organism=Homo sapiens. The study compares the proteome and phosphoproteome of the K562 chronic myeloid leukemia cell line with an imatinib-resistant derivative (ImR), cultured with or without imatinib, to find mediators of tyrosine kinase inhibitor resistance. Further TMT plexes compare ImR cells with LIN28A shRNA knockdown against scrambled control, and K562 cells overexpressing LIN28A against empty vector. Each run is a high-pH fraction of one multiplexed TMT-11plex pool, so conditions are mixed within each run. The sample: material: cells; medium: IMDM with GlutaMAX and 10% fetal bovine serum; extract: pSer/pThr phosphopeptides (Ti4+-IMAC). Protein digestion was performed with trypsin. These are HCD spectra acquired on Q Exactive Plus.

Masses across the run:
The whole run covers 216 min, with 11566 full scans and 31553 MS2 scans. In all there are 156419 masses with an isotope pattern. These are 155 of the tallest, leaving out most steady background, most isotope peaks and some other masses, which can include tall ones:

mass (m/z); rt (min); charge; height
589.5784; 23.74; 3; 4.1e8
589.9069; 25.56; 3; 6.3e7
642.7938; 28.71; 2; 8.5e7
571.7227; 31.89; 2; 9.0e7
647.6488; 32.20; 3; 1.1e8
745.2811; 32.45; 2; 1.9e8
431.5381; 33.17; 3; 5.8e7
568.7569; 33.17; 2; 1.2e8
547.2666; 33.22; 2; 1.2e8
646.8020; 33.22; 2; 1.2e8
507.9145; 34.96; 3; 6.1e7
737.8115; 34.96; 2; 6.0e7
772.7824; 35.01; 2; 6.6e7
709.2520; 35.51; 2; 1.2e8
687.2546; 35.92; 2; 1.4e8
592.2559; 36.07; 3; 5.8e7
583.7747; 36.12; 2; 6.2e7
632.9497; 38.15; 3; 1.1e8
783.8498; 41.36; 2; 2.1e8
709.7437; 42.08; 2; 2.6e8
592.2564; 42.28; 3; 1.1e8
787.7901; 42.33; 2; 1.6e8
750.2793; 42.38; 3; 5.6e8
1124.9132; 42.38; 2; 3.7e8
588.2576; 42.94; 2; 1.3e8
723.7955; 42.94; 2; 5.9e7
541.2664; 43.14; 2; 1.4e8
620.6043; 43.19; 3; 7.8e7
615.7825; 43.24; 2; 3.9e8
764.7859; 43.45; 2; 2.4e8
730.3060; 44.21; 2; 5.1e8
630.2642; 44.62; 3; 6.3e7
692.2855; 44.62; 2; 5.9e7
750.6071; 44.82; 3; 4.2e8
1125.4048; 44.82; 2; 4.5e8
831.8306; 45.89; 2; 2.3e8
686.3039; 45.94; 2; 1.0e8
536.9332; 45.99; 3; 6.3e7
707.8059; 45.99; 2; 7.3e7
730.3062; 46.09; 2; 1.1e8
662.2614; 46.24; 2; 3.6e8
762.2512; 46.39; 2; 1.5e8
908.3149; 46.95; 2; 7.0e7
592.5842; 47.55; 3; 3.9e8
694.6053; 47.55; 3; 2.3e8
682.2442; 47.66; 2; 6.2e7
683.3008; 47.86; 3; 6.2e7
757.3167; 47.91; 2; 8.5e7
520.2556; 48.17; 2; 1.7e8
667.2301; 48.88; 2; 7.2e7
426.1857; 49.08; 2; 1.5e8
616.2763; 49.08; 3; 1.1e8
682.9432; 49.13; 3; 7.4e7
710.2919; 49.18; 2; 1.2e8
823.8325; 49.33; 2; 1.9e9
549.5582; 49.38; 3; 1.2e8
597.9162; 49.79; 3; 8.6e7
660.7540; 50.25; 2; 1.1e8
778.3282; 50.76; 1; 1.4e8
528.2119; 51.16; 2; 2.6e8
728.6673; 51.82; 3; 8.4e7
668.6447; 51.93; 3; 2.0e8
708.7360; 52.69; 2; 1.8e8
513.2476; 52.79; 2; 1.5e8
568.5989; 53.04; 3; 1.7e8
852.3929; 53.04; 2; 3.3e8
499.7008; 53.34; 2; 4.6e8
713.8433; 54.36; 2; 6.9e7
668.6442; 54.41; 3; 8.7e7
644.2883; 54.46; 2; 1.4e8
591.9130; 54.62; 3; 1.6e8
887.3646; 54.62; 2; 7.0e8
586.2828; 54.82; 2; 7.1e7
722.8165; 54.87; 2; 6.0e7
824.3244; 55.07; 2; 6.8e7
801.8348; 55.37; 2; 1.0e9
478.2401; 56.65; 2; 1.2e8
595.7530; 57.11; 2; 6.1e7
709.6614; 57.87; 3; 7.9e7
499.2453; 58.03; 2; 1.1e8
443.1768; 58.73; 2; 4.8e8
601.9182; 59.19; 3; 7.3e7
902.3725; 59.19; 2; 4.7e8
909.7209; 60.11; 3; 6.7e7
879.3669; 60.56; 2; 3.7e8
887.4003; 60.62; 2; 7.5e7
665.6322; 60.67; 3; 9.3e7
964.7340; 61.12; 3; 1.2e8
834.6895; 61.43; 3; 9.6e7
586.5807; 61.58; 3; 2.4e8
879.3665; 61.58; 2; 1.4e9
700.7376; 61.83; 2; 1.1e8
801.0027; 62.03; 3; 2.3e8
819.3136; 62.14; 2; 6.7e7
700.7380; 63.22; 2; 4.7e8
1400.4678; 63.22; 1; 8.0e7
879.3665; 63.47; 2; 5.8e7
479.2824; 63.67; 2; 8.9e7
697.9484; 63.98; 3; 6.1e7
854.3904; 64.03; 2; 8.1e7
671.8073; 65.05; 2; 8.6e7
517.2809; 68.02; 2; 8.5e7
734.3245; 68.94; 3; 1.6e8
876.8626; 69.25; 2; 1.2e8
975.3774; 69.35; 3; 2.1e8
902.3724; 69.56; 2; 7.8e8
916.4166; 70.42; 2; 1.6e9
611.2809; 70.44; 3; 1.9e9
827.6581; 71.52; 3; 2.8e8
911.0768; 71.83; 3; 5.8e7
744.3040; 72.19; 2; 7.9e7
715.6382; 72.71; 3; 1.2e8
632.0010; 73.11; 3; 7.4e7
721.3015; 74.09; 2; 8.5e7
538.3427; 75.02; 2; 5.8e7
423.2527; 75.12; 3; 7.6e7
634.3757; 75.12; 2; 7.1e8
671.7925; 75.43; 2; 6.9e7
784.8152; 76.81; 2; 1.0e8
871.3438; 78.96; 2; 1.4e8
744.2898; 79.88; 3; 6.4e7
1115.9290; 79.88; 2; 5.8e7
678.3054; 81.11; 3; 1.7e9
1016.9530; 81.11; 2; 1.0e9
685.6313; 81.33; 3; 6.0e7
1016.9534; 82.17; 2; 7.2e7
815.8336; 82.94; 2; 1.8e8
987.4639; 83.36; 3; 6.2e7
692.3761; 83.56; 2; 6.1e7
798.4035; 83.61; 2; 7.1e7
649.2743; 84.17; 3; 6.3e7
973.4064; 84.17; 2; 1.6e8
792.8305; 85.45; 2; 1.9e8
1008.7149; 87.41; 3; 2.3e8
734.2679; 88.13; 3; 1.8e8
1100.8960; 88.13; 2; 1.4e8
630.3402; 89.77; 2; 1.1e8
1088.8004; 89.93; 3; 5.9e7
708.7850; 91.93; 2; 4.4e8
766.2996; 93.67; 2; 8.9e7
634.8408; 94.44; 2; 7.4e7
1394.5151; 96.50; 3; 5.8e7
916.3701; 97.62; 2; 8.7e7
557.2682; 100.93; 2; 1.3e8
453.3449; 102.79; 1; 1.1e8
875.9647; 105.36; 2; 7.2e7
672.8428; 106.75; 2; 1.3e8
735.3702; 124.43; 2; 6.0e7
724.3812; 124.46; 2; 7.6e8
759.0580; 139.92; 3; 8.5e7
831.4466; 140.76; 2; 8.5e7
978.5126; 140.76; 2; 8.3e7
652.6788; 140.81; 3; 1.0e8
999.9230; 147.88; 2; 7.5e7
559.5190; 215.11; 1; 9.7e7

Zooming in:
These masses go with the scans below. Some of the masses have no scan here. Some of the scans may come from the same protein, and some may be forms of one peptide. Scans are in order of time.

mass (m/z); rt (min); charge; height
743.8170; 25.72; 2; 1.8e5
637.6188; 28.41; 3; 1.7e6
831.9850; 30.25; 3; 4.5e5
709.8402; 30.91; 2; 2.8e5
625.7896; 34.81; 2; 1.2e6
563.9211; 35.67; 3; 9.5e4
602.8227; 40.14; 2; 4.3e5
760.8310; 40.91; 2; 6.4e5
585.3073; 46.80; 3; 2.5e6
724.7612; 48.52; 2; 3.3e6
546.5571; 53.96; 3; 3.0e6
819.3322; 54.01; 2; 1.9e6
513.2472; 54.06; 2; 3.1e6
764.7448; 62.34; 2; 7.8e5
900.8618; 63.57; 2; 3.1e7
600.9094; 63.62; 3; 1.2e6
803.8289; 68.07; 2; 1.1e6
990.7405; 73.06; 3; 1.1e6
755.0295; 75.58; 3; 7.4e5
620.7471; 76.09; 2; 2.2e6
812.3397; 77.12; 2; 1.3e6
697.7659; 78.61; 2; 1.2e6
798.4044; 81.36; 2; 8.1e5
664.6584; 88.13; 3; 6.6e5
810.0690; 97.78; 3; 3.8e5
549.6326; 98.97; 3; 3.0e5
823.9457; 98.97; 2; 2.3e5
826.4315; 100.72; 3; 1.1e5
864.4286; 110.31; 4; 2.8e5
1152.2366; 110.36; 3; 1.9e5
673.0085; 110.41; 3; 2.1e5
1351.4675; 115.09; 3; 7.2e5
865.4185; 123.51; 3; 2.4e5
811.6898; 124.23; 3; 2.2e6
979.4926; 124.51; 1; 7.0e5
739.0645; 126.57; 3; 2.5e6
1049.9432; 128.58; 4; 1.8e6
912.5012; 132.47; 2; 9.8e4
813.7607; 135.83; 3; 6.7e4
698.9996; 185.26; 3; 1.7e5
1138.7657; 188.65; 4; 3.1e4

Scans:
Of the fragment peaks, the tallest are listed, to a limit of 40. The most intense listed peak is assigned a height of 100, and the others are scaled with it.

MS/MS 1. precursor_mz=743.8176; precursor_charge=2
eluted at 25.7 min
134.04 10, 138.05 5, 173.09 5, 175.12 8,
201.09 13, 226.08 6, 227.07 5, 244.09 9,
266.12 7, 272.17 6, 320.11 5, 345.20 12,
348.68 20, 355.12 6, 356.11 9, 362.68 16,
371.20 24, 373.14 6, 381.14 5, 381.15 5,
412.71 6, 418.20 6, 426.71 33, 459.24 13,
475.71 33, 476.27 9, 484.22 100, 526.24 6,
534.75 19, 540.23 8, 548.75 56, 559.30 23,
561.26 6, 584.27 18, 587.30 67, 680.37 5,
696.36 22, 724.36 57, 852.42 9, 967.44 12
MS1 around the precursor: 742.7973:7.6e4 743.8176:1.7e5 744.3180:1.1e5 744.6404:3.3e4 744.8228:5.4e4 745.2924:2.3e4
Sequence: [TMT6plex]-DNQHQDEAEGD (99%)
Source protein: Golgi integral membrane protein 4 (GOLIM4, O00461)
Identified fragments:
y(1) 134.04
y(3) 320.11
b(1) 345.20
b(2) 459.24
b(3) 587.30
b(4) 724.36
b(5) 852.42
b(5)++ 426.71
b(6) 967.44
b(6)++ 484.22
b(7)++ 548.75
b(8)++ 584.27
y(4)-H2O 373.14
b(5)-NH3++ 418.20
b(6)-NH3++ 475.71
b(7)-NH3++ 540.23
a(3) 559.30
a(4) 696.36
internal-EA-CO 173.09
internal-EA 201.09
internal-QD 244.09
internal-QH 266.12
internal-HQD 381.15

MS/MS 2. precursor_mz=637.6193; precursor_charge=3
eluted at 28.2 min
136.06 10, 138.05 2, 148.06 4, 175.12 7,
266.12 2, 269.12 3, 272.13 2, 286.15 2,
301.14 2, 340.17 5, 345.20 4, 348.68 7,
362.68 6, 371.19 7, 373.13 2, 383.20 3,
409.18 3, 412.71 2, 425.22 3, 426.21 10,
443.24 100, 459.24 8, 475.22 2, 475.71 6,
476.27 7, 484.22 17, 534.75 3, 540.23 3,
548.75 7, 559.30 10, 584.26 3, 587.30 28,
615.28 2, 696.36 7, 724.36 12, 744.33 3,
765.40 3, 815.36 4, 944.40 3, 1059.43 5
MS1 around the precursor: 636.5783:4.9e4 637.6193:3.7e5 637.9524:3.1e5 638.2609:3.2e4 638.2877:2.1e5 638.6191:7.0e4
Against scan 1, this peptide measures about 424.22 Da heavier. Shared peaks include scan 1's b(1), b(2), b(3), b(4), b(6)++, b(7)++ and b(8)++. Shifted by that mass: scan 1's y(3) to 744.33 (y(7) here).
Sequence: [TMT6plex]-DNQHQDEAEGDPGNR (99%)
Source protein: Golgi integral membrane protein 4 (GOLIM4, O00461)
Identified fragments:
y(1) 175.12
y(4) 443.24
y(6) 615.28
y(7) 744.33
y(8) 815.36
y(9) 944.40
y(10) 1059.43
b(1) 345.20
b(2) 459.24
b(3) 587.30
b(4) 724.36
b(4)++ 362.68
b(6)++ 484.22
b(7)++ 548.75
b(8)++ 584.26
y(2)-NH3 272.13
y(4)-H2O 425.22
y(4)-NH3 426.21
b(6)-H2O++ 475.22
b(6)-NH3++ 475.71
b(7)-NH3++ 540.23
a(3) 559.30
a(4) 696.36
internal-QH 266.12
internal-PGN 269.12
internal-QDE 373.13

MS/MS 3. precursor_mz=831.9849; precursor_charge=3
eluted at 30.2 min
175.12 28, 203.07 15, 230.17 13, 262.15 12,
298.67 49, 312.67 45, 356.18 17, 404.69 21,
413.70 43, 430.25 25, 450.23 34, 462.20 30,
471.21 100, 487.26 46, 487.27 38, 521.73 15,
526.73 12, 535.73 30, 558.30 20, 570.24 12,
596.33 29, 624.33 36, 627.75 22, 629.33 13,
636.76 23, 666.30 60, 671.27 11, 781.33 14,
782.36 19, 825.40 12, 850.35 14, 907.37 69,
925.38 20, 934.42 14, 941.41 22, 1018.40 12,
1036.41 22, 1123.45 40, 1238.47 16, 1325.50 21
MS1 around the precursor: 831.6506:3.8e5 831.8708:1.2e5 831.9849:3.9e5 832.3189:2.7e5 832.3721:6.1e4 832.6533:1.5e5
Sequence: [TMT6plex]-AEGHSDDESDSEGS[Phospho]DSESTSR via the M+1 peak (65%) or [TMT6plex]-AEGHSDDESDS[Phospho]EGSDSESTSR via the M+1 peak (35%)
The doubt is over which residue is modified.
Source protein: Serine/threonine-protein kinase 26 (STK26, Q9P289)
Identified fragments for the first candidate:
y(1) 175.12
y(2) 262.15
y(4) 450.23
y(6) 666.30
y(7) 781.33
b(2) 430.25
b(3) 487.27
b(4) 624.33
b(4)++ 312.67
b(5)++ 356.18
b(6)++ 413.70
b(7) 941.41
b(7)++ 471.21
b(8)++ 535.73
b(10)++ 636.76
y(8)-H3PO4 850.35
y(9)-H3PO4 907.37
y(10)-H3PO4 1036.41
y(11)-H3PO4 1123.45
y(12)-H3PO4 1238.47
y(13)-H3PO4 1325.50
b(6)-H2O++ 404.69
b(7)-H2O++ 462.20
b(8)-H2O++ 526.73
b(9)-H2O++ 570.24
b(10)-H2O++ 627.75
b(11)-H2O++ 671.27
a(4) 596.33
internal-SD 203.07
cleaved tag 230.17

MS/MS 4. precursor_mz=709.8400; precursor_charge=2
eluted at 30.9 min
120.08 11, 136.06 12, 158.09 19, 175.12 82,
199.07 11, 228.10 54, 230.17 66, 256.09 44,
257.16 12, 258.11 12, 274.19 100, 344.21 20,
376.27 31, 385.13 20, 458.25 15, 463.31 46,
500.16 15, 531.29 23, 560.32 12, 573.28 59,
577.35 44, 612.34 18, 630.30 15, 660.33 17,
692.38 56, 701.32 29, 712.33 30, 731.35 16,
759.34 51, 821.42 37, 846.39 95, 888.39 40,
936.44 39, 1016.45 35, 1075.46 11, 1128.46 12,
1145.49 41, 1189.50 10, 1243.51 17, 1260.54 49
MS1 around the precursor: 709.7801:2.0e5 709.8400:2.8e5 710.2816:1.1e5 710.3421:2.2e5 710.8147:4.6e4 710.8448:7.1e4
Sequence: [TMT6plex]-NNDGEEQEVR (99%)
Source protein: Golgi integral membrane protein 4 (GOLIM4, O00461)
Identified fragments:
y(1) 175.12
y(2) 274.19
y(4) 531.29
y(5) 660.33
y(7) 846.39
y(9) 1075.46
b(1) 344.21
b(2) 458.25
b(3) 573.28
b(4) 630.30
b(5) 759.34
b(6) 888.39
b(7) 1016.45
b(8) 1145.49
y(1)-NH3 158.09
y(2)-NH3 257.16
b(8)-NH3 1128.46
a(5) 731.35
p-NH3++ 701.32
internal-EQ 258.11
cleaved tag 230.17

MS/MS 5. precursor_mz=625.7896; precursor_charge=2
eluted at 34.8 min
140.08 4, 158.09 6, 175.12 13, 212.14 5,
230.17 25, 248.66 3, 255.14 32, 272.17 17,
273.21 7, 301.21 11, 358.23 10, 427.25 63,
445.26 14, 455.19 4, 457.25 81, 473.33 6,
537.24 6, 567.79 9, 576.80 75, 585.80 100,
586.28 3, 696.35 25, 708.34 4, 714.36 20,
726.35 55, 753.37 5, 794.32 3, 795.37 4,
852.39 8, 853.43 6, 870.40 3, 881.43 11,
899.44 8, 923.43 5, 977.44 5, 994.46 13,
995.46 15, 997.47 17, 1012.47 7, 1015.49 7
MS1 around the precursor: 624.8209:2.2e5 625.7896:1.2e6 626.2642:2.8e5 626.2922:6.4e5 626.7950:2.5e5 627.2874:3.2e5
Sequence: [TMT6plex]-AGS[Phospho]PGDGQPR (99%)
Source protein: Exocyst complex component 3-like protein 2 (EXOC3L2, Q2M3D2)
Identified fragments:
y(1) 175.12
y(2) 272.17
y(4) 457.25
y(7) 726.35
b(1) 301.21
b(2) 358.23
b(6) 794.32
y(1)-NH3 158.09
y(2)-NH3 255.14
y(7)-H2O 708.34
y(8)-H3PO4 795.37
y(9)-H3PO4 852.39
b(3)-H3PO4 427.25
b(6)-H3PO4 696.35
b(7)-H3PO4 753.37
b(8)-H3PO4 881.43
a(1) 273.21
p-H3PO4++ 576.80
internal-PGDGQ 455.19
cleaved tag 230.17

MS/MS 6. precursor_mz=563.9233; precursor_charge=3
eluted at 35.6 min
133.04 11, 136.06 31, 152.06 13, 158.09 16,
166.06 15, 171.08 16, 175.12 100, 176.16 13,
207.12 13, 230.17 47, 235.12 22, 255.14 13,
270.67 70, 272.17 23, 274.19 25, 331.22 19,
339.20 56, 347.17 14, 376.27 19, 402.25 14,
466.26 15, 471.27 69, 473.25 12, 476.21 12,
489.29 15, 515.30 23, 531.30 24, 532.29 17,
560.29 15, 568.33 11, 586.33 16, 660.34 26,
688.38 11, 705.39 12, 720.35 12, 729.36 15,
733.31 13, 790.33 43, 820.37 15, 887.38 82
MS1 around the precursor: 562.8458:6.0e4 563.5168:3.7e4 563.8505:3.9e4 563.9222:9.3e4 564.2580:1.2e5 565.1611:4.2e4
Sequence: [TMT6plex]-TAS[Phospho]PHPGGAEEGDR (90%)
Source protein: Ankyrin repeat and SAM domain-containing protein 1A (ANKS1A, Q92625)
Identified fragments:
y(1) 175.12
y(3) 347.17
y(4) 476.21
y(7) 733.31
y(8) 790.33
y(9) 887.38
b(1) 331.22
b(2) 402.25
y(1)-NH3 158.09
b(3)-H3PO4 471.27
b(4)-H3PO4 568.33
b(5)-H3PO4 705.39
internal-PH-CO 207.12
internal-PH 235.12
cleaved tag 230.17

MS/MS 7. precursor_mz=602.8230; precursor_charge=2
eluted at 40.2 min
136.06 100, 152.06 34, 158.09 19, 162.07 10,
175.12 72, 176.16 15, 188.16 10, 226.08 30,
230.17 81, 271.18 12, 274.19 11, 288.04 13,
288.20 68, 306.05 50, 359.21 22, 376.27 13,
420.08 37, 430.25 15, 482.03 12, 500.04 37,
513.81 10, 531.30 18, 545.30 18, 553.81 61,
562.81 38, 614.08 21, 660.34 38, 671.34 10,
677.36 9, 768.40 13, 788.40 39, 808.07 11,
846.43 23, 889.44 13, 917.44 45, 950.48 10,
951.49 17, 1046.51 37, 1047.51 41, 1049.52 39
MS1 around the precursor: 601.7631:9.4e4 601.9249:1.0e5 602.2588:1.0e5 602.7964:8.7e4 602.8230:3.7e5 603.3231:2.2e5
Sequence: [TMT6plex]-EATEQEIR (99%)
Source protein: RNA-binding protein 4B (RBM4B, Q9BQ04) (or a close relative)
Identified fragments:
y(1) 175.12
y(2) 288.20
y(4) 545.30
y(7) 846.43
b(1) 359.21
b(2) 430.25
b(3) 531.30
b(4) 660.34
b(5) 788.40
b(6) 917.44
y(1)-NH3 158.09
y(2)-NH3 271.18
a(6) 889.44
cleaved tag 230.17

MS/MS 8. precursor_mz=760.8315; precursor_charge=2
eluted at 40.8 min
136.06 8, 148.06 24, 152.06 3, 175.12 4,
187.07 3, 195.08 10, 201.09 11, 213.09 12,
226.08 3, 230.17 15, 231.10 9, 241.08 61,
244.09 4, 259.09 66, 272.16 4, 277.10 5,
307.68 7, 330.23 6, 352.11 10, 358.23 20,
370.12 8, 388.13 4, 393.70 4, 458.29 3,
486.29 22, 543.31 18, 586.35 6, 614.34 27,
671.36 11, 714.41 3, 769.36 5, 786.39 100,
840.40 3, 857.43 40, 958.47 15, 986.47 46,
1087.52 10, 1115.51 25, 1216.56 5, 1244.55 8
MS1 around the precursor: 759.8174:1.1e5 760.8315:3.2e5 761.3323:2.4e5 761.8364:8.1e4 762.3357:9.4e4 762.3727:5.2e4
Sequence: [TMT6plex]-QQGAGDAEEEEE (99%)
Source protein: TRAF-type zinc finger domain-containing protein 1 (TRAFD1, O14545)
Identified fragments:
y(1) 148.06
y(2) 277.10
b(1) 358.23
b(2) 486.29
b(3) 543.31
b(4) 614.34
b(5) 671.36
b(6) 786.39
b(7) 857.43
b(8) 986.47
b(9) 1115.51
b(10) 1244.55
y(2)-H2O 259.09
y(3)-H2O 388.13
b(6)-NH3 769.36
b(7)-NH3 840.40
a(1) 330.23
a(2) 458.29
a(4) 586.35
a(8) 958.47
a(9) 1087.52
a(10) 1216.56
internal-DA 187.07
internal-AE 201.09
internal-AGD 244.09
cleaved tag 230.17

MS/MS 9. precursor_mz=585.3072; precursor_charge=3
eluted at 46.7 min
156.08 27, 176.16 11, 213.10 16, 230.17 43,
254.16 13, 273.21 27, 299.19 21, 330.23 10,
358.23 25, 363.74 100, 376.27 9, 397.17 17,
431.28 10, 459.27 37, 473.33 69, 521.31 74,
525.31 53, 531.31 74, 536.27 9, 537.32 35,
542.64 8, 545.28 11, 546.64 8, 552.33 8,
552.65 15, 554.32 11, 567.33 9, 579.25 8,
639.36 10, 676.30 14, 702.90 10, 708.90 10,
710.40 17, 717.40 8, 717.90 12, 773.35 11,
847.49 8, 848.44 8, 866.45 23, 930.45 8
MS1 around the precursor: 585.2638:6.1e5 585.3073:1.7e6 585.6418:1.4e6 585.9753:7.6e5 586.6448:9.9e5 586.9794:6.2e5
Sequence: [TMT6plex]-QTPM[Oxidation]ASS[Phospho]PRPK[TMT6plex] (80%) or [TMT6plex]-QTPM[Oxidation]AS[Phospho]SPRPK[TMT6plex] (15%)
The doubt is over which residue is modified.
Source protein: Heterochromatin protein 1-binding protein 3 (HP1BP3, Q5SSJ5)
Identified fragments for the first candidate:
y(1) 376.27
y(2) 473.33
y(4)++ 363.74
b(1) 358.23
b(2) 459.27
b(4)-CH4SO 639.36
b(5)-CH4SO 710.40
b(7)-H3PO4 930.45
a(1) 330.23
a(2) 431.28
p-H3PO4+++ 552.65
cleaved tag 230.17

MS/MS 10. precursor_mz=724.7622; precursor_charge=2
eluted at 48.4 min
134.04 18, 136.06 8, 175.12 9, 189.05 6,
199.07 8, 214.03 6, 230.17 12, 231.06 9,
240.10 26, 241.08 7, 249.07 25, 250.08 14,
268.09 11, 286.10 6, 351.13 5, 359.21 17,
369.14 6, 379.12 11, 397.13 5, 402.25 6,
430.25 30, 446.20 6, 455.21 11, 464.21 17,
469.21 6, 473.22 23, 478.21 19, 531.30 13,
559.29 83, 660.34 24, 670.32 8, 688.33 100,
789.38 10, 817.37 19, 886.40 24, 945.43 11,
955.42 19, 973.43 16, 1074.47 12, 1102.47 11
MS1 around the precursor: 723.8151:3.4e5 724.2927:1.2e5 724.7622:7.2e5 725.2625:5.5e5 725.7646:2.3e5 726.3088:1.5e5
Sequence: [TMT6plex]-EAEEES[Phospho]SEDD (80%) or [TMT6plex]-EAEEESS[Phospho]EDD (20%)
The doubt is over which residue is modified.
Source protein: Translation initiation factor eIF2B subunit epsilon (EIF2B5, Q13144)
Identified fragments for the first candidate:
y(1) 134.04
y(2) 249.07
b(1) 359.21
b(2) 430.25
b(3) 559.29
b(4) 688.33
b(5) 817.37
y(2)-H2O 231.06
b(4)-H2O 670.32
b(6)-H3PO4 886.40
b(7)-H3PO4 973.43
b(8)-H3PO4 1102.47
a(2) 402.25
a(3) 531.30
a(4) 660.34
a(5) 789.38
cleaved tag 230.17

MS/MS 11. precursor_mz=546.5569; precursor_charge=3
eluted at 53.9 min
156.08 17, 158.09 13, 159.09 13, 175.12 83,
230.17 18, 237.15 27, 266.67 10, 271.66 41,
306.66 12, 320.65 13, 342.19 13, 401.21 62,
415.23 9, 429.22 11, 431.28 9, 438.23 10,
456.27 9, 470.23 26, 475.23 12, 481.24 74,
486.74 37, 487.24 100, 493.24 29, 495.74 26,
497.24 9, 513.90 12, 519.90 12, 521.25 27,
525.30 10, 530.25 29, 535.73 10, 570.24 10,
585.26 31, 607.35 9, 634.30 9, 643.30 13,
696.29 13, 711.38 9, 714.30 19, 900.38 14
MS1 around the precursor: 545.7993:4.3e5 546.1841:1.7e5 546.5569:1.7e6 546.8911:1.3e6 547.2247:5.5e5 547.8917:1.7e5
Sequence: [TMT6plex]-SRS[Phospho]WEDS[Phospho]PER (99%)
Source protein: Tight junction protein 2 (TJP2, Q9UDY2)
Identified fragments:
y(1) 175.12
y(3) 401.21
b(2)++ 237.15
b(3)++ 320.65
b(6)++ 535.73
y(1)-NH3 158.09
y(4)-H3PO4 470.23
y(5)-H3PO4 585.26
y(6)-H3PO4 714.30
y(7)-H3PO4 900.38
b(2)-NH3 456.27
b(3)-H3PO4++ 271.66
b(5)-H3PO4++ 429.22
b(6)-H3PO4++ 486.74
b(7)-H3PO4++ 570.24
p-H3PO4+++ 513.90
imm. W 159.09
cleaved tag 230.17

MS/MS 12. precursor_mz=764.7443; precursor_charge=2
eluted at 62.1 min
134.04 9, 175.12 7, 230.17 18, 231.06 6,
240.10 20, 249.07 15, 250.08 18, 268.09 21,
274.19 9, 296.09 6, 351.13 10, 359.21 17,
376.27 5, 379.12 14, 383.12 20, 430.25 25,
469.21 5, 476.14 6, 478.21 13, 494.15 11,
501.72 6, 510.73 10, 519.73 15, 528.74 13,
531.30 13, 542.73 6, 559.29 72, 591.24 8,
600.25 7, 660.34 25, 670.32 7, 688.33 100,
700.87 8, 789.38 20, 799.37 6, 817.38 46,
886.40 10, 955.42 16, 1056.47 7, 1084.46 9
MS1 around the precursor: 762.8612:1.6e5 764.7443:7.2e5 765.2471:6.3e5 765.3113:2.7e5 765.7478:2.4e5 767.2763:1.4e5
Sequence: [TMT6plex]-EAEEES[Phospho]S[Phospho]EDD (99%)
Source protein: Translation initiation factor eIF2B subunit epsilon (EIF2B5, Q13144)
Identified fragments:
y(1) 134.04
y(2) 249.07
b(1) 359.21
b(2) 430.25
b(3) 559.29
b(4) 688.33
b(5) 817.38
y(2)-H2O 231.06
b(4)-H2O 670.32
b(5)-H2O 799.37
b(6)-H3PO4 886.40
a(3) 531.30
a(4) 660.34
a(5) 789.38
cleaved tag 230.17

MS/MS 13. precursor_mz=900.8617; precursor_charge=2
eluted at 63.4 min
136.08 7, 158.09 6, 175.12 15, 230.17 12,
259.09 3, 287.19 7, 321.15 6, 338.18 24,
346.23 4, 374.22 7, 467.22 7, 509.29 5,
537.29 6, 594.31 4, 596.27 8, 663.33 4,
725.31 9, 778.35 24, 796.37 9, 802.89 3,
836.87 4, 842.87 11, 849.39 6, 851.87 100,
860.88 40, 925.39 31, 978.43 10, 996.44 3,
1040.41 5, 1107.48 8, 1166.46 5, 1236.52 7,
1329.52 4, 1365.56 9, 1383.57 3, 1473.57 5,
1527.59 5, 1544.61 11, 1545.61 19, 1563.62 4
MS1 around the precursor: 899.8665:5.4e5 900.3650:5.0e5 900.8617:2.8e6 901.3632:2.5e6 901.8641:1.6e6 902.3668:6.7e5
Sequence: [TMT6plex]-GSYGS[Phospho]DAEEEEYR (99%)
Source protein: Tight junction protein 2 (TJP2, Q9UDY2)
Identified fragments:
y(1) 175.12
y(2) 338.18
y(3) 467.22
y(4) 596.27
y(5) 725.31
y(7) 925.39
y(8) 1040.41
b(1) 287.19
b(2) 374.22
b(3) 537.29
b(4) 594.31
y(1)-NH3 158.09
y(2)-NH3 321.15
y(10)-H3PO4 1166.46
y(11)-H3PO4 1329.52
b(5)-H3PO4 663.33
b(6)-H3PO4 778.35
b(7)-H3PO4 849.39
b(8)-H3PO4 978.43
b(9)-H3PO4 1107.48
b(10)-H3PO4 1236.52
b(11)-H3PO4 1365.56
a(2) 346.23
a(3) 509.29
p-H3PO4++ 851.87
internal-EE 259.09
imm. Y 136.08
cleaved tag 230.17

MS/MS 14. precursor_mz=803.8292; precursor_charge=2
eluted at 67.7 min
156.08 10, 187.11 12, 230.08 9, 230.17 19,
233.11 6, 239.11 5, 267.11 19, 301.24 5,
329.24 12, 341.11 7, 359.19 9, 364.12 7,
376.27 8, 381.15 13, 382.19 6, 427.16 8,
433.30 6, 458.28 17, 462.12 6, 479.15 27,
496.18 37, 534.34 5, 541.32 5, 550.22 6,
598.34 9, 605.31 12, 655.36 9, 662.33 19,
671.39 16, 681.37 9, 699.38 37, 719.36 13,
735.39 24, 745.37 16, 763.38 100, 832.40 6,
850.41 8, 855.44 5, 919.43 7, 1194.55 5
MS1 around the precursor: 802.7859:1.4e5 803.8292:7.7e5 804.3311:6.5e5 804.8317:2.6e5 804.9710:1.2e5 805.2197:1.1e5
Sequence: [TMT6plex]-VEM[Oxidation]GTSS[Phospho]QNDVD (95%)
Source protein: Translocon-associated protein subunit alpha (SSR1, P43307)
Identified fragments:
y(2) 233.11
b(1) 329.24
b(2) 458.28
b(3) 605.31
b(4) 662.33
b(5) 763.38
b(6) 850.41
b(3)-CH4SO 541.32
b(4)-CH4SO 598.34
b(5)-CH4SO 699.38
b(5)-H2O 745.37
b(6)-H2O 832.40
b(7)-H3PO4 919.43
a(1) 301.24
a(5) 735.39
cleaved tag 230.17

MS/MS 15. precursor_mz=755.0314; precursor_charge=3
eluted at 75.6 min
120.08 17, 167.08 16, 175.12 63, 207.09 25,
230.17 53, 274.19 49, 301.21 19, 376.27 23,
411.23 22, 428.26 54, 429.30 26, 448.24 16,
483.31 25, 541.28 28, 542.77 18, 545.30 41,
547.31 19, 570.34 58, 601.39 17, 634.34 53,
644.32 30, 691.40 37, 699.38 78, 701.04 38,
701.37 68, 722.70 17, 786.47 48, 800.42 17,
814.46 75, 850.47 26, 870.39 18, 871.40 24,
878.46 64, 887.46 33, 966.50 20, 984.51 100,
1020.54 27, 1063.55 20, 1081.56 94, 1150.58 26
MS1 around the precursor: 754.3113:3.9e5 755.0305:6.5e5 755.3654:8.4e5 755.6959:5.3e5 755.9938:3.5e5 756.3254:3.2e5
Sequence: [TMT6plex]-AM[Oxidation]VSPFHS[Phospho]PPSTPSSPGVR (99%)
Source protein: CapZ-interacting protein (RCSD1, Q6JBY9)
Identified fragments:
y(1) 175.12
y(2) 274.19
y(4) 428.26
y(7) 699.38
y(8) 800.42
y(9) 887.46
y(10) 984.51
y(11) 1081.56
y(11)++ 541.28
b(1) 301.21
b(2) 448.24
b(3) 547.31
b(4) 634.34
b(6) 878.46
y(4)-NH3 411.23
y(10)-H2O 966.50
y(11)-H2O 1063.55
y(12)-H3PO4 1150.58
y(13)-H3PO4++ 644.32
b(3)-CH4SO 483.31
b(4)-CH4SO 570.34
b(6)-CH4SO 814.46
b(8)-H3PO4++ 542.77
a(6) 850.47
imm. F 120.08
cleaved tag 230.17

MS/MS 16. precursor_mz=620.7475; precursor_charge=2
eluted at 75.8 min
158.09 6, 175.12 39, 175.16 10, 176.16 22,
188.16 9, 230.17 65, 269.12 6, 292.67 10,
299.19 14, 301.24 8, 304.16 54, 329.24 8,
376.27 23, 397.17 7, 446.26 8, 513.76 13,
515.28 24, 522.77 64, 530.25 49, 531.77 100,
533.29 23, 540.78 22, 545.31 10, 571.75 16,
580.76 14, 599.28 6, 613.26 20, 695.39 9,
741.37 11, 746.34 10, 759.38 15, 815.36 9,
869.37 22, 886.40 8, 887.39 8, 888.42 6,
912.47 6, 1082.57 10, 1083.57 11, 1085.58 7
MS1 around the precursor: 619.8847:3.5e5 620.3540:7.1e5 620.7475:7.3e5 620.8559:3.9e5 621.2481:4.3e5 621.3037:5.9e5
Sequence: [TMT6plex]-S[Phospho]FS[Phospho]PEER (99%)
Source protein: Tight junction protein 2 (TJP2, Q9UDY2)
Identified fragments:
y(1) 175.12
y(2) 304.16
y(4) 530.25
b(1) 397.17
y(1)-NH3 158.09
y(5)-H3PO4 599.28
y(6)-H3PO4 746.34
b(2)-H3PO4 446.26
b(3)-H3PO4 613.26
p-H3PO4++ 571.75
cleaved tag 230.17

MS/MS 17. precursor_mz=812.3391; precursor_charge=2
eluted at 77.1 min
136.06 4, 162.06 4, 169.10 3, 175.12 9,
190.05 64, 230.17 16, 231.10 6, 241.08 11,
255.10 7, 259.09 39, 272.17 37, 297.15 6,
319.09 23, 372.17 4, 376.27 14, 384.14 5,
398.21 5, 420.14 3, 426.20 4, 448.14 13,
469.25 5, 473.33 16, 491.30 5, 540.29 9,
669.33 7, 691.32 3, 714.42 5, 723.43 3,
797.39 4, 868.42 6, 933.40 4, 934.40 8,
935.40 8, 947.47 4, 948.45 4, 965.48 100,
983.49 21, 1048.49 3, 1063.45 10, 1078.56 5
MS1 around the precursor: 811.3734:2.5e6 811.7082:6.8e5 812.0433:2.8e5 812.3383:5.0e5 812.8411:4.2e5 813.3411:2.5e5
Sequence: [Acetyl]-M[Oxidation]EEIPAQEAAGS[Phospho]PR (99%)
Source protein: Zinc finger protein 655 (ZNF655, Q8N720)
Identified fragments:
y(1) 175.12
y(2) 272.17
y(10) 1063.45
b(1) 190.05
b(2) 319.09
b(3) 448.14
y(4)-H3PO4 398.21
y(5)-H3PO4 469.25
y(6)-H3PO4 540.29
y(7)-H3PO4 669.33
y(8)-H3PO4 797.39
y(9)-H3PO4 868.42
y(10)-H3PO4 965.48
y(11)-H3PO4 1078.56
b(2)-CH4SO 255.10
b(3)-CH4SO 384.14
a(1) 162.06
a(3) 420.14
internal-PA 169.10
internal-EE-CO 231.10
internal-EE-H2O 241.08
internal-EE 259.09
internal-PAQ 297.15
internal-EEI 372.17
internal-PAQE 426.20

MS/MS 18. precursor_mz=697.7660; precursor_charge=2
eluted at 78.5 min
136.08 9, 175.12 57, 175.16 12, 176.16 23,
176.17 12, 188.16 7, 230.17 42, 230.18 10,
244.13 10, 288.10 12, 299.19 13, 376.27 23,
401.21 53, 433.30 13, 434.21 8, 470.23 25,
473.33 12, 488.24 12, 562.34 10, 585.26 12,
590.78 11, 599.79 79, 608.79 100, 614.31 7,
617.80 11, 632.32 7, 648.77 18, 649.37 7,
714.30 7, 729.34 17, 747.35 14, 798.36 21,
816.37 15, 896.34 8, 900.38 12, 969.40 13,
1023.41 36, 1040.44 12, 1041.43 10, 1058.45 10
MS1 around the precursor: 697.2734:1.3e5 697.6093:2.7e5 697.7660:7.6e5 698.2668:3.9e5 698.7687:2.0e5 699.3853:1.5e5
Sequence: [TMT6plex]-S[Phospho]WEDS[Phospho]PER (99%)
Source protein: Tight junction protein 2 (TJP2, Q9UDY2)
Identified fragments:
y(1) 175.12
y(3) 401.21
y(4)-H3PO4 470.23
y(5)-H3PO4 585.26
y(6)-H3PO4 714.30
y(7)-H3PO4 900.38
b(3)-H3PO4 614.31
b(4)-H3PO4 729.34
b(5)-H3PO4 896.34
p-H3PO4++ 648.77
cleaved tag 230.17

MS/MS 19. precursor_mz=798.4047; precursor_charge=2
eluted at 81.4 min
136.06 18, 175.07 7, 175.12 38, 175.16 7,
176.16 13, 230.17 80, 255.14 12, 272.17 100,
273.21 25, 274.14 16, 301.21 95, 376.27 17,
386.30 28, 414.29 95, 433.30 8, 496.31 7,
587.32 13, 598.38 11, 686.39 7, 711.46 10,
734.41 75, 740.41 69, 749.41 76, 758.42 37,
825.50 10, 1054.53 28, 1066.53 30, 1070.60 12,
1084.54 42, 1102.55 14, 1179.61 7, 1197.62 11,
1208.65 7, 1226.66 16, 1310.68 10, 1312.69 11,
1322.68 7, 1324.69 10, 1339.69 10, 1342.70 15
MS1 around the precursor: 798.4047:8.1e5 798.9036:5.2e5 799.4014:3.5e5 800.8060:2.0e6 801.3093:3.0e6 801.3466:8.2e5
Sequence: [TMT6plex]-ALPSLNTGSSS[Phospho]PR (95%)
Source protein: TRAF-type zinc finger domain-containing protein 1 (TRAFD1, O14545)
Identified fragments:
y(1) 175.12
y(2) 272.17
b(1) 301.21
b(2) 414.29
b(4) 598.38
b(5) 711.46
b(6) 825.50
b(9) 1070.60
y(2)-NH3 255.14
y(11)-H3PO4 1084.54
y(12)-H3PO4 1197.62
b(11)-H3PO4 1226.66
a(1) 273.21
a(2) 386.30
p-H3PO4++ 749.41
internal-SS 175.07
cleaved tag 230.17

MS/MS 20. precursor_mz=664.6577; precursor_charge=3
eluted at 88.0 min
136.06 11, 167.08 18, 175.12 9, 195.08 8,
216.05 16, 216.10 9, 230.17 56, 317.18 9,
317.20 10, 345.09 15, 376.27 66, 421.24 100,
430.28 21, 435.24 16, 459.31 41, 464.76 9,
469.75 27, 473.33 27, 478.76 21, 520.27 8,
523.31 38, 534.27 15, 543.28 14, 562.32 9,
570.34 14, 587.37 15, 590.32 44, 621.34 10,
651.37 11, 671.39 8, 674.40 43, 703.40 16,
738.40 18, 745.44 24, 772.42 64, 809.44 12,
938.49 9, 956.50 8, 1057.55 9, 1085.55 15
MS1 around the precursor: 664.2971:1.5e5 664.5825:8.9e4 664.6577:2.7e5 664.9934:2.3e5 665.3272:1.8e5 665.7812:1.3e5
Sequence: [TMT6plex]-SLC[Carbamidomethyl]LS[Phospho]PSEASQM[Oxidation]K[TMT6plex] (98%)
Source protein: Anaphase-promoting complex subunit 1 (ANAPC1, Q9H1A4)
Identified fragments:
y(1) 376.27
y(2) 523.31
y(3) 651.37
y(4) 738.40
y(5) 809.44
b(1) 317.20
b(2) 430.28
b(3) 590.32
b(4) 703.40
y(2)-CH4SO 459.31
y(3)-CH4SO 587.37
y(4)-CH4SO 674.40
y(5)-CH4SO 745.44
b(5)-H3PO4 772.42
b(7)-H3PO4 956.50
b(8)-H3PO4 1085.55
a(3) 562.32
internal-SQ 216.10
cleaved tag 230.17

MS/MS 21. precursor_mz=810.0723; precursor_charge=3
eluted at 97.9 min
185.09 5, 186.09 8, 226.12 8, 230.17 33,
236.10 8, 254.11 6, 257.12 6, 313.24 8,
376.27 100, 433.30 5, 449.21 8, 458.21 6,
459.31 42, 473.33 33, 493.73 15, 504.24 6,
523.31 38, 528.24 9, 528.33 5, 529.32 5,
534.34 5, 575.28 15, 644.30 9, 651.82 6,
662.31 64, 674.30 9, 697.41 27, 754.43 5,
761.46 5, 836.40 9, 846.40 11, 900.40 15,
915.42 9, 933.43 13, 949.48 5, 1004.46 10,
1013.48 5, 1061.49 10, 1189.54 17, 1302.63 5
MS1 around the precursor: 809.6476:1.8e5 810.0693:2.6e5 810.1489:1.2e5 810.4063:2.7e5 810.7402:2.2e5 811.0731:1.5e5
Sequence: [TMT6plex]-NC[Carbamidomethyl]ASPSAASQLILPDS[Phospho]MK[TMT6plex] (55%) or [TMT6plex]-NC[Carbamidomethyl]ASPSAAS[Phospho]QLILPDSMK[TMT6plex] (30%)
The doubt is over which residue is modified.
Source protein: Protein transport protein Sec24D (SEC24D, O94855)
Identified fragments for the first candidate:
y(1) 376.27
b(2) 504.24
b(3) 575.28
b(4) 662.31
b(6) 846.40
b(4)-H2O 644.30
b(7)-NH3 900.40
cleaved tag 230.17

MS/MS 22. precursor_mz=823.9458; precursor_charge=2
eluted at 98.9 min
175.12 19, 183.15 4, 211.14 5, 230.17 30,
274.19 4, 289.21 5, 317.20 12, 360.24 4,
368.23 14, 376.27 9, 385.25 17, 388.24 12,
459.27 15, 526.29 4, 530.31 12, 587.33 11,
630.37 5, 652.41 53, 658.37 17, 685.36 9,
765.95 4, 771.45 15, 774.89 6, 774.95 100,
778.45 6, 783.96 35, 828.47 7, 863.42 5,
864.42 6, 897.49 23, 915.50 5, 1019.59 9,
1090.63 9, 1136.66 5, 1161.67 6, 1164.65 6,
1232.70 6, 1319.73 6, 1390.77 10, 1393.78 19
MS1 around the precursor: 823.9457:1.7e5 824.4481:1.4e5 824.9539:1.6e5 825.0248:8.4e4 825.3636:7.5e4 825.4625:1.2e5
Sequence: [TMT6plex]-SAAAGALGS[Phospho]PGLPLR (99%)
Source protein: Liprin-alpha-3 (PPFIA3, O75145)
Identified fragments:
y(1) 175.12
y(3) 385.25
y(6) 652.41
b(1) 317.20
b(2) 388.24
b(3) 459.27
b(4) 530.31
b(5) 587.33
b(6) 658.37
b(7) 771.45
b(8) 828.47
y(3)-NH3 368.23
y(8)-H3PO4 778.45
y(11)-H3PO4 1019.59
y(12)-H3PO4 1090.63
y(13)-H3PO4 1161.67
y(14)-H3PO4 1232.70
b(9)-H3PO4 897.49
b(12)-H3PO4 1164.65
a(1) 289.21
a(2) 360.24
a(6) 630.37
p-H3PO4++ 774.95
internal-LP-CO 183.15
internal-LP 211.14
cleaved tag 230.17

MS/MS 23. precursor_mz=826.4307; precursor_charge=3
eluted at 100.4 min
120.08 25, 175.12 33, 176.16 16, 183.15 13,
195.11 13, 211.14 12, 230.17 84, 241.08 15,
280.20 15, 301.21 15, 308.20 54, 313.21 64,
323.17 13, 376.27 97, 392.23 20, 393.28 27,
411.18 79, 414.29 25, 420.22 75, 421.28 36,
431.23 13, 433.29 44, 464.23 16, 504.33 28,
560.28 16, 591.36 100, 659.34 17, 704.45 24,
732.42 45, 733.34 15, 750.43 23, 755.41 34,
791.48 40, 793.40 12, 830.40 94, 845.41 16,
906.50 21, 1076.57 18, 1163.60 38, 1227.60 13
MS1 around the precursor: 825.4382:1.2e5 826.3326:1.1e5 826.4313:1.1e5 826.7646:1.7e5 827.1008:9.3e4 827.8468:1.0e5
Sequence: [TMT6plex]-T[Phospho]PPPQPPLISSM[Oxidation]DSISQK[TMT6plex] (99%)
Source protein: Ankyrin repeat and SAM domain-containing protein 1A (ANKS1A, Q92625)
Identified fragments:
y(1) 376.27
y(2) 504.33
y(3) 591.36
y(4) 704.45
y(5) 791.48
y(6) 906.50
y(9) 1227.60
b(1) 411.18
b(5) 830.40
y(8)-CH4SO 1076.57
y(9)-CH4SO 1163.60
b(5)-H3PO4 732.42
internal-PPL 308.20
internal-PPQ 323.17
internal-PPPQ 420.22
internal-PPLI 421.28
cleaved tag 230.17

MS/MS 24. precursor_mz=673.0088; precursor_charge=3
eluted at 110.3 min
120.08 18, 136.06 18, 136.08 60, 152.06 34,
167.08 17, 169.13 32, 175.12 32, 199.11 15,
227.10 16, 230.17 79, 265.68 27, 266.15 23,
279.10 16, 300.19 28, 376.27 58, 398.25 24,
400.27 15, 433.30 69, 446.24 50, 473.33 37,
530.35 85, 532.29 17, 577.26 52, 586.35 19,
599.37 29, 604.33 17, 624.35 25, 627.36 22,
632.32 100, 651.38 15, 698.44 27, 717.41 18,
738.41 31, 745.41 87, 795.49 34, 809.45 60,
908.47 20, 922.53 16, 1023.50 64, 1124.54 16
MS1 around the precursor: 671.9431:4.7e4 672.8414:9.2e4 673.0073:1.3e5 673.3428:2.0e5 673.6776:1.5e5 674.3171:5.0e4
Sequence: [TMT6plex]-SEWIYDTPVS[Phospho]PGK[TMT6plex] (99%)
Source protein: Cas scaffolding protein family member 4 (CASS4, Q9NQ75)
Identified fragments:
y(1) 376.27
y(2) 433.30
y(3) 530.35
y(3)++ 265.68
b(2) 446.24
b(3) 632.32
b(4) 745.41
b(5) 908.47
b(6) 1023.50
b(7) 1124.54
y(4)-H3PO4 599.37
y(4)-H3PO4++ 300.19
y(5)-H3PO4 698.44
y(6)-H3PO4 795.49
y(6)-H3PO4++ 398.25
a(3) 604.33
a(4) 717.41
internal-TP 199.11
internal-YD 279.10
imm. Y 136.08
cleaved tag 230.17

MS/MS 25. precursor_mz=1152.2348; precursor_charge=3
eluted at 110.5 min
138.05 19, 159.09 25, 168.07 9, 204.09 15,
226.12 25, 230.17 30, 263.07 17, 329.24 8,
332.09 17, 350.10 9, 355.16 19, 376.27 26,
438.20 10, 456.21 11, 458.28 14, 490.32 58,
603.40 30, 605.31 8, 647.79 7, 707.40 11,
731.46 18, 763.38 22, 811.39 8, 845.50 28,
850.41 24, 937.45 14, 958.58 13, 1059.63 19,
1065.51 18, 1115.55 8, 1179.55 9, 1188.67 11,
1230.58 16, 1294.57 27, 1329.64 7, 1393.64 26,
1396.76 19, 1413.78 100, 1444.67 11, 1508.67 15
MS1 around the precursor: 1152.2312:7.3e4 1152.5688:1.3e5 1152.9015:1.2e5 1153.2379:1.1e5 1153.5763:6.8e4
Against scan 14, the neutral mass is about 1848.04 Da heavier. Recurring here: scan 14's b(1), b(2), b(3), b(5) and b(6).
Sequence: [TMT6plex]-VEM[Oxidation]GTSSQNDVDM[Oxidation]SWIPQETLNQINK[TMT6plex] (98%)
Source protein: Translocon-associated protein subunit alpha (SSR1, P43307)
Identified fragments:
y(1) 376.27
y(2) 490.32
y(3) 603.40
y(4) 731.46
y(5) 845.50
y(6) 958.58
y(7) 1059.63
y(8) 1188.67
y(10) 1413.78
y(10)++ 707.40
b(1) 329.24
b(2) 458.28
b(3) 605.31
b(5) 763.38
b(6) 850.41
b(7) 937.45
b(8) 1065.51
b(9) 1179.55
b(10) 1294.57
b(11) 1393.64
b(12) 1508.67
y(10)-NH3 1396.76
b(9)-CH4SO 1115.55
b(10)-CH4SO 1230.58
b(11)-CH4SO 1329.64
b(12)-CH4SO 1444.67
internal-PQ 226.12
internal-DM[Oxidation] 263.07
internal-DM[Oxidation]S-H2O 332.09
internal-DM[Oxidation]S 350.10
internal-PQE 355.16
internal-PQET 456.21
imm. W 159.09
cleaved tag 230.17

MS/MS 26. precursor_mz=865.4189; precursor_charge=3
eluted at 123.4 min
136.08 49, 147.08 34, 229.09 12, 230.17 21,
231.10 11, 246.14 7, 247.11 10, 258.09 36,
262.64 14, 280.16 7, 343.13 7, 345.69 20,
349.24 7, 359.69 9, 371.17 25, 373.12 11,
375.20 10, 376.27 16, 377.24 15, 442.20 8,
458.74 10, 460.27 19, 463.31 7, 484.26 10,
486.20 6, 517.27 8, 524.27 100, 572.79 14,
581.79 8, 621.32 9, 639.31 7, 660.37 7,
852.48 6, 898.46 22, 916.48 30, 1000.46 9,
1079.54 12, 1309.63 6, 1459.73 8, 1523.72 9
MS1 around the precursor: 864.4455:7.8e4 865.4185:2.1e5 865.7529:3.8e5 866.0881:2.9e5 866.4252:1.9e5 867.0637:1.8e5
Sequence: [TMT6plex]-FM[Oxidation]PPPTYTEVDPC[Carbamidomethyl]ILNNNVQ (90%)
Source protein: Thioredoxin-interacting protein (TXNIP, Q9H3M7)
Identified fragments:
y(1) 147.08
y(2) 246.14
b(1) 377.24
b(2) 524.27
b(3) 621.32
b(6) 916.48
b(7) 1079.54
b(9) 1309.63
b(11) 1523.72
b(2)-CH4SO 460.27
b(6)-CH4SO 852.48
b(6)-H2O 898.46
b(11)-CH4SO 1459.73
a(1) 349.24
internal-NN 229.09
internal-TE 231.10
internal-PC[Carbamidomethyl] 258.09
internal-NNN 343.13
internal-PC[Carbamidomethyl]I 371.17
internal-DPC[Carbamidomethyl] 373.12
internal-NNNV 442.20
internal-PC[Carbamidomethyl]IL 484.26
internal-DPC[Carbamidomethyl]I 486.20
imm. Y 136.08
cleaved tag 230.17

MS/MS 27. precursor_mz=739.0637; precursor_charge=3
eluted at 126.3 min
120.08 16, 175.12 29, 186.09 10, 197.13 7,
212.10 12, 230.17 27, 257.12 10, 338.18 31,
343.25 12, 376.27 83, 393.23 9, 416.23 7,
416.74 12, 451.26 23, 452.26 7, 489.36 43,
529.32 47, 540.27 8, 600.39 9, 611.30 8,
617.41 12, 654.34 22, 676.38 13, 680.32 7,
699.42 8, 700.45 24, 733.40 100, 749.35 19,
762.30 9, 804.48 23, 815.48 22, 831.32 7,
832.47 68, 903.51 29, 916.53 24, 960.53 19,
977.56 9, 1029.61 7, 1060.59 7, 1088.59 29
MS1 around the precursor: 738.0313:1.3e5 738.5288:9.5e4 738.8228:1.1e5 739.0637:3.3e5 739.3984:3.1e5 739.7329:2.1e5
Sequence: [TMT6plex]-LADFGVAGQLTDT[Phospho]QIK[TMT6plex] (98%)
Source protein: Serine/threonine-protein kinase 26 (STK26, Q9P289) (or a close relative)
Identified fragments:
y(1) 376.27
y(2) 489.36
y(3) 617.41
b(1) 343.25
b(3) 529.32
b(4) 676.38
b(5) 733.40
b(6) 832.47
b(7) 903.51
b(8) 960.53
b(9) 1088.59
y(3)-NH3 600.39
y(4)-H3PO4 700.45
y(5)-H3PO4 815.48
y(6)-H3PO4 916.53
y(7)-H3PO4 1029.61
a(6) 804.48
a(9) 1060.59
internal-GQ 186.09
internal-AGQ 257.12
imm. F 120.08
cleaved tag 230.17

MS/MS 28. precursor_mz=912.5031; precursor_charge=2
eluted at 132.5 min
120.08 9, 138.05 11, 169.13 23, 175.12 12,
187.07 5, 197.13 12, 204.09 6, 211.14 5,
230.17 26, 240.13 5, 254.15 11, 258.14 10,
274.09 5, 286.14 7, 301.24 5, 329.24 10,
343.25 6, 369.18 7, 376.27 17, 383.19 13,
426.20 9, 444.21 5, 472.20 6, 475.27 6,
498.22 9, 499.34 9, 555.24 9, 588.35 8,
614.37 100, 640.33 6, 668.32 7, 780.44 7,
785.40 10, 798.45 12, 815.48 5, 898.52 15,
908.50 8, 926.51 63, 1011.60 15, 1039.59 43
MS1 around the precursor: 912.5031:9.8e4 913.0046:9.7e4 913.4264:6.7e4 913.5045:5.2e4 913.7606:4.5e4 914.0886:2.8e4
Sequence: [TMT6plex]-VGLDPSQLPVGEN[Deamidated]GIV (80%) or something unlisted (20%)
Source protein: Methylthioribulose-1-phosphate dehydratase (APIP, Q96GX9), if the peptide is right
Identified fragments:
y(8) 785.40
b(1) 329.24
b(3) 499.34
b(4) 614.37
b(6) 798.45
b(7) 926.51
b(8) 1039.59
b(6)-H2O 780.44
b(7)-H2O 908.50
a(1) 301.24
a(7) 898.52
a(8) 1011.60
internal-PV-CO 169.13
internal-GE 187.07
internal-PV 197.13
internal-LP 211.14
internal-PVG 254.15
internal-GLD 286.14
internal-GLDP 383.19
internal-PVGEN[Deamidated] 498.22
internal-PVGEN[Deamidated]G 555.24
cleaved tag 230.17

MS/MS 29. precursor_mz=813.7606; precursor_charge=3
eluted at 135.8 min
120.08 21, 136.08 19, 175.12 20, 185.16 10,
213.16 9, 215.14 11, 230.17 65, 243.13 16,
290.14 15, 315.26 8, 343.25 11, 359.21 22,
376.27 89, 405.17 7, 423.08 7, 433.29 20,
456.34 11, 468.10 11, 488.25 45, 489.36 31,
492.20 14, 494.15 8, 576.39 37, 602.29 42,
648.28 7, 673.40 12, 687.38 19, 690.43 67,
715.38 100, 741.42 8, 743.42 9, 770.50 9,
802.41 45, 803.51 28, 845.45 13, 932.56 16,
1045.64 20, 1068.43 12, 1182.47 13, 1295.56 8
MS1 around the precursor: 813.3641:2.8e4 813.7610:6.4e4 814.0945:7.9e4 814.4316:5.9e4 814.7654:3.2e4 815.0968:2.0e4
Sequence: [TMT6plex]-EENISC[Trioxidation]DNLVLEINSLK[TMT6plex] (90%)
Source protein: Translation initiation factor eIF2B subunit epsilon (EIF2B5, Q13144)
Identified fragments:
y(1) 376.27
y(2) 489.36
y(3) 576.39
y(4) 690.43
y(5) 803.51
y(6) 932.56
y(7) 1045.64
b(1) 359.21
b(2) 488.25
b(3) 602.29
b(4) 715.38
b(5) 802.41
b(7) 1068.43
b(8) 1182.47
b(9) 1295.56
y(4)-NH3 673.40
a(4) 687.38
internal-LV-CO 185.16
internal-LV 213.16
internal-LE-CO 215.14
internal-LE 243.13
internal-SC[Trioxidation]DN 468.10
internal-C[Trioxidation]DNL 494.15
cleaved tag 230.17

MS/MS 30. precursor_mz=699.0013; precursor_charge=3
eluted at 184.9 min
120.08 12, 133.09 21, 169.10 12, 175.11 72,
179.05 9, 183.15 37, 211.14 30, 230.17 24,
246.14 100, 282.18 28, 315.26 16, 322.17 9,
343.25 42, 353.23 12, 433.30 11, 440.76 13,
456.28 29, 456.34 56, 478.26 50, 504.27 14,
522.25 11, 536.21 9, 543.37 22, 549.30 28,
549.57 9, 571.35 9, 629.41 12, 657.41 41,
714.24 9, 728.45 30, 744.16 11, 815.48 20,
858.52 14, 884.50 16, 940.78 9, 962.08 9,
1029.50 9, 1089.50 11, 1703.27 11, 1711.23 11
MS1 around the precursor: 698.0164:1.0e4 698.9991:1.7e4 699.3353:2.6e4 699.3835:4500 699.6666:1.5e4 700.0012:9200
Sequence: no reliable match

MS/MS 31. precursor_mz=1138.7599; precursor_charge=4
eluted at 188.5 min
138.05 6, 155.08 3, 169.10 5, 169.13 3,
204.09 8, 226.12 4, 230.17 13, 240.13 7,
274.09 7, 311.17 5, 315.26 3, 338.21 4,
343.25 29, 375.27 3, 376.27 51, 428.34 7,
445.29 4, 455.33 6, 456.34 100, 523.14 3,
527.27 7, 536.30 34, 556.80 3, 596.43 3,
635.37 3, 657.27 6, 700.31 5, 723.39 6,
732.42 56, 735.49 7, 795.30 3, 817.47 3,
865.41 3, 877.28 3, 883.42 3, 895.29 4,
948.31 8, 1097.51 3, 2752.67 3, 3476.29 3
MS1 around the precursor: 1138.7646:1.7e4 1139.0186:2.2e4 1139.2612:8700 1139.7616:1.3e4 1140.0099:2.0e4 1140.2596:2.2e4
Sequence: no reliable match

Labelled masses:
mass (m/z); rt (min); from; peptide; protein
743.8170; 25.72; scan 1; [TMT6plex]-DNQHQDEAEGD; GOLIM4
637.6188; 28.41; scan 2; [TMT6plex]-DNQHQDEAEGDPGNR; GOLIM4
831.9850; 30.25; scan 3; [TMT6plex]-AEGHSDDESDSEGS[Phospho]DSESTSR via the M+1 peak (site uncertain); STK26
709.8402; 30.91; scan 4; [TMT6plex]-NNDGEEQEVR; GOLIM4
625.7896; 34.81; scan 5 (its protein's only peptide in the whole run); [TMT6plex]-AGS[Phospho]PGDGQPR; EXOC3L2 (rests on one peptide)
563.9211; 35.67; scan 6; [TMT6plex]-TAS[Phospho]PHPGGAEEGDR; ANKS1A
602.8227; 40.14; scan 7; [TMT6plex]-EATEQEIR; RBM4B (or a close relative)
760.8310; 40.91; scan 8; [TMT6plex]-QQGAGDAEEEEE; TRAFD1
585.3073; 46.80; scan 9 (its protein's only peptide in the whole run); [TMT6plex]-QTPM[Oxidation]ASS[Phospho]PRPK[TMT6plex] (site uncertain); HP1BP3 (rests on one peptide)
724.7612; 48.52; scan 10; [TMT6plex]-EAEEES[Phospho]SEDD (site uncertain); EIF2B5
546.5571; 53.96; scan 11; [TMT6plex]-SRS[Phospho]WEDS[Phospho]PER; TJP2
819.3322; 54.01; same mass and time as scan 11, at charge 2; [TMT6plex]-SRS[Phospho]WEDS[Phospho]PER; TJP2
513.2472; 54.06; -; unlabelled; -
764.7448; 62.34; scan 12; [TMT6plex]-EAEEES[Phospho]S[Phospho]EDD; EIF2B5
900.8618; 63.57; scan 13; [TMT6plex]-GSYGS[Phospho]DAEEEEYR; TJP2
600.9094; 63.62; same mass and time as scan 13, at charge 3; [TMT6plex]-GSYGS[Phospho]DAEEEEYR; TJP2
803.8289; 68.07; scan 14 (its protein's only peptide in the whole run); [TMT6plex]-VEM[Oxidation]GTSS[Phospho]QNDVD; SSR1 (rests on one peptide)
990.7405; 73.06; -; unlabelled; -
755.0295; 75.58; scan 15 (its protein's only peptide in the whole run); [TMT6plex]-AM[Oxidation]VSPFHS[Phospho]PPSTPSSPGVR; RCSD1 (rests on one peptide)
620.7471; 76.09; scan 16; [TMT6plex]-S[Phospho]FS[Phospho]PEER; TJP2
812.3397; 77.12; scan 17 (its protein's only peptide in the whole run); [Acetyl]-M[Oxidation]EEIPAQEAAGS[Phospho]PR; ZNF655 (rests on one peptide)
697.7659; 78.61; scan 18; [TMT6plex]-S[Phospho]WEDS[Phospho]PER; TJP2
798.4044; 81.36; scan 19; [TMT6plex]-ALPSLNTGSSS[Phospho]PR; TRAFD1
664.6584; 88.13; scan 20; [TMT6plex]-SLC[Carbamidomethyl]LS[Phospho]PSEASQM[Oxidation]K[TMT6plex]; ANAPC1
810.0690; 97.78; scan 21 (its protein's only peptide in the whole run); [TMT6plex]-NC[Carbamidomethyl]ASPSAASQLILPDS[Phospho]MK[TMT6plex] (site uncertain); SEC24D (rests on one peptide)
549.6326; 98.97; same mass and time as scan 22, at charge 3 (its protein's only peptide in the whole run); [TMT6plex]-SAAAGALGS[Phospho]PGLPLR; PPFIA3 (rests on one peptide)
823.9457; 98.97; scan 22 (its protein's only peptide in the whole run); [TMT6plex]-SAAAGALGS[Phospho]PGLPLR; PPFIA3 (rests on one peptide)
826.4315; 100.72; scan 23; [TMT6plex]-T[Phospho]PPPQPPLISSM[Oxidation]DSISQK[TMT6plex]; ANKS1A
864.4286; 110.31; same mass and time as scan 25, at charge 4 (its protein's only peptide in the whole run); [TMT6plex]-VEM[Oxidation]GTSSQNDVDM[Oxidation]SWIPQETLNQINK[TMT6plex]; SSR1 (rests on one peptide)
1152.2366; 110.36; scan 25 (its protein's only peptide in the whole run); [TMT6plex]-VEM[Oxidation]GTSSQNDVDM[Oxidation]SWIPQETLNQINK[TMT6plex]; SSR1 (rests on one peptide)
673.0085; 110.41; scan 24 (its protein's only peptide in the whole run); [TMT6plex]-SEWIYDTPVS[Phospho]PGK[TMT6plex]; CASS4 (rests on one peptide)
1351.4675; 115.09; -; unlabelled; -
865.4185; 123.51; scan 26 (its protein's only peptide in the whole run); [TMT6plex]-FM[Oxidation]PPPTYTEVDPC[Carbamidomethyl]ILNNNVQ; TXNIP (rests on one peptide)
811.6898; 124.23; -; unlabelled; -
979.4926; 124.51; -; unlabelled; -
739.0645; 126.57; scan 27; [TMT6plex]-LADFGVAGQLTDT[Phospho]QIK[TMT6plex]; STK26 (or a close relative)
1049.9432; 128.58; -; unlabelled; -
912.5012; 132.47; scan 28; [TMT6plex]-VGLDPSQLPVGEN[Deamidated]GIV (uncertain); APIP, if the peptide is right
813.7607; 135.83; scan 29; [TMT6plex]-EENISC[Trioxidation]DNLVLEINSLK[TMT6plex]; EIF2B5
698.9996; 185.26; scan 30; unlabelled; -
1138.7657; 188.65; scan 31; unlabelled; -

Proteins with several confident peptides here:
- Scans 1, 2 and 4: 3 peptides of Golgi integral membrane protein 4 (GOLIM4, O00461). These scans cover residues 509-523 and 652-661 of its 696 residues.
- Scans 3 and 27: 2 peptides of Serine/threonine-protein kinase 26 (STK26, Q9P289). These scans cover residues 160-175 and 296-316 of its 416 residues. 1 of the peptides could also come from a close relative.
- Scans 6 and 23: 2 peptides of Ankyrin repeat and SAM domain-containing protein 1A (ANKS1A, Q92625). These scans cover residues 318-335 and 587-600 of its 1134 residues.
- Scans 8 and 19: 2 peptides of TRAF-type zinc finger domain-containing protein 1 (TRAFD1, O14545). These scans cover residues 317-329 and 570-581 of its 582 residues.
- Scans 10, 12 and 29: 2 peptides of Translation initiation factor eIF2B subunit epsilon (EIF2B5, Q13144). These scans cover residues 566-582 and 712-721 of its 721 residues.
- Scans 11, 13, 16 and 18: 4 peptides of Tight junction protein 2 (TJP2, Q9UDY2). These scans cover residues 168-177, 413-419 and 1155-1167 of its 1190 residues.
- Scans 14 and 25: 2 peptides of Translocon-associated protein subunit alpha (SSR1, P43307). These scans cover residues 241-266 of its 286 residues.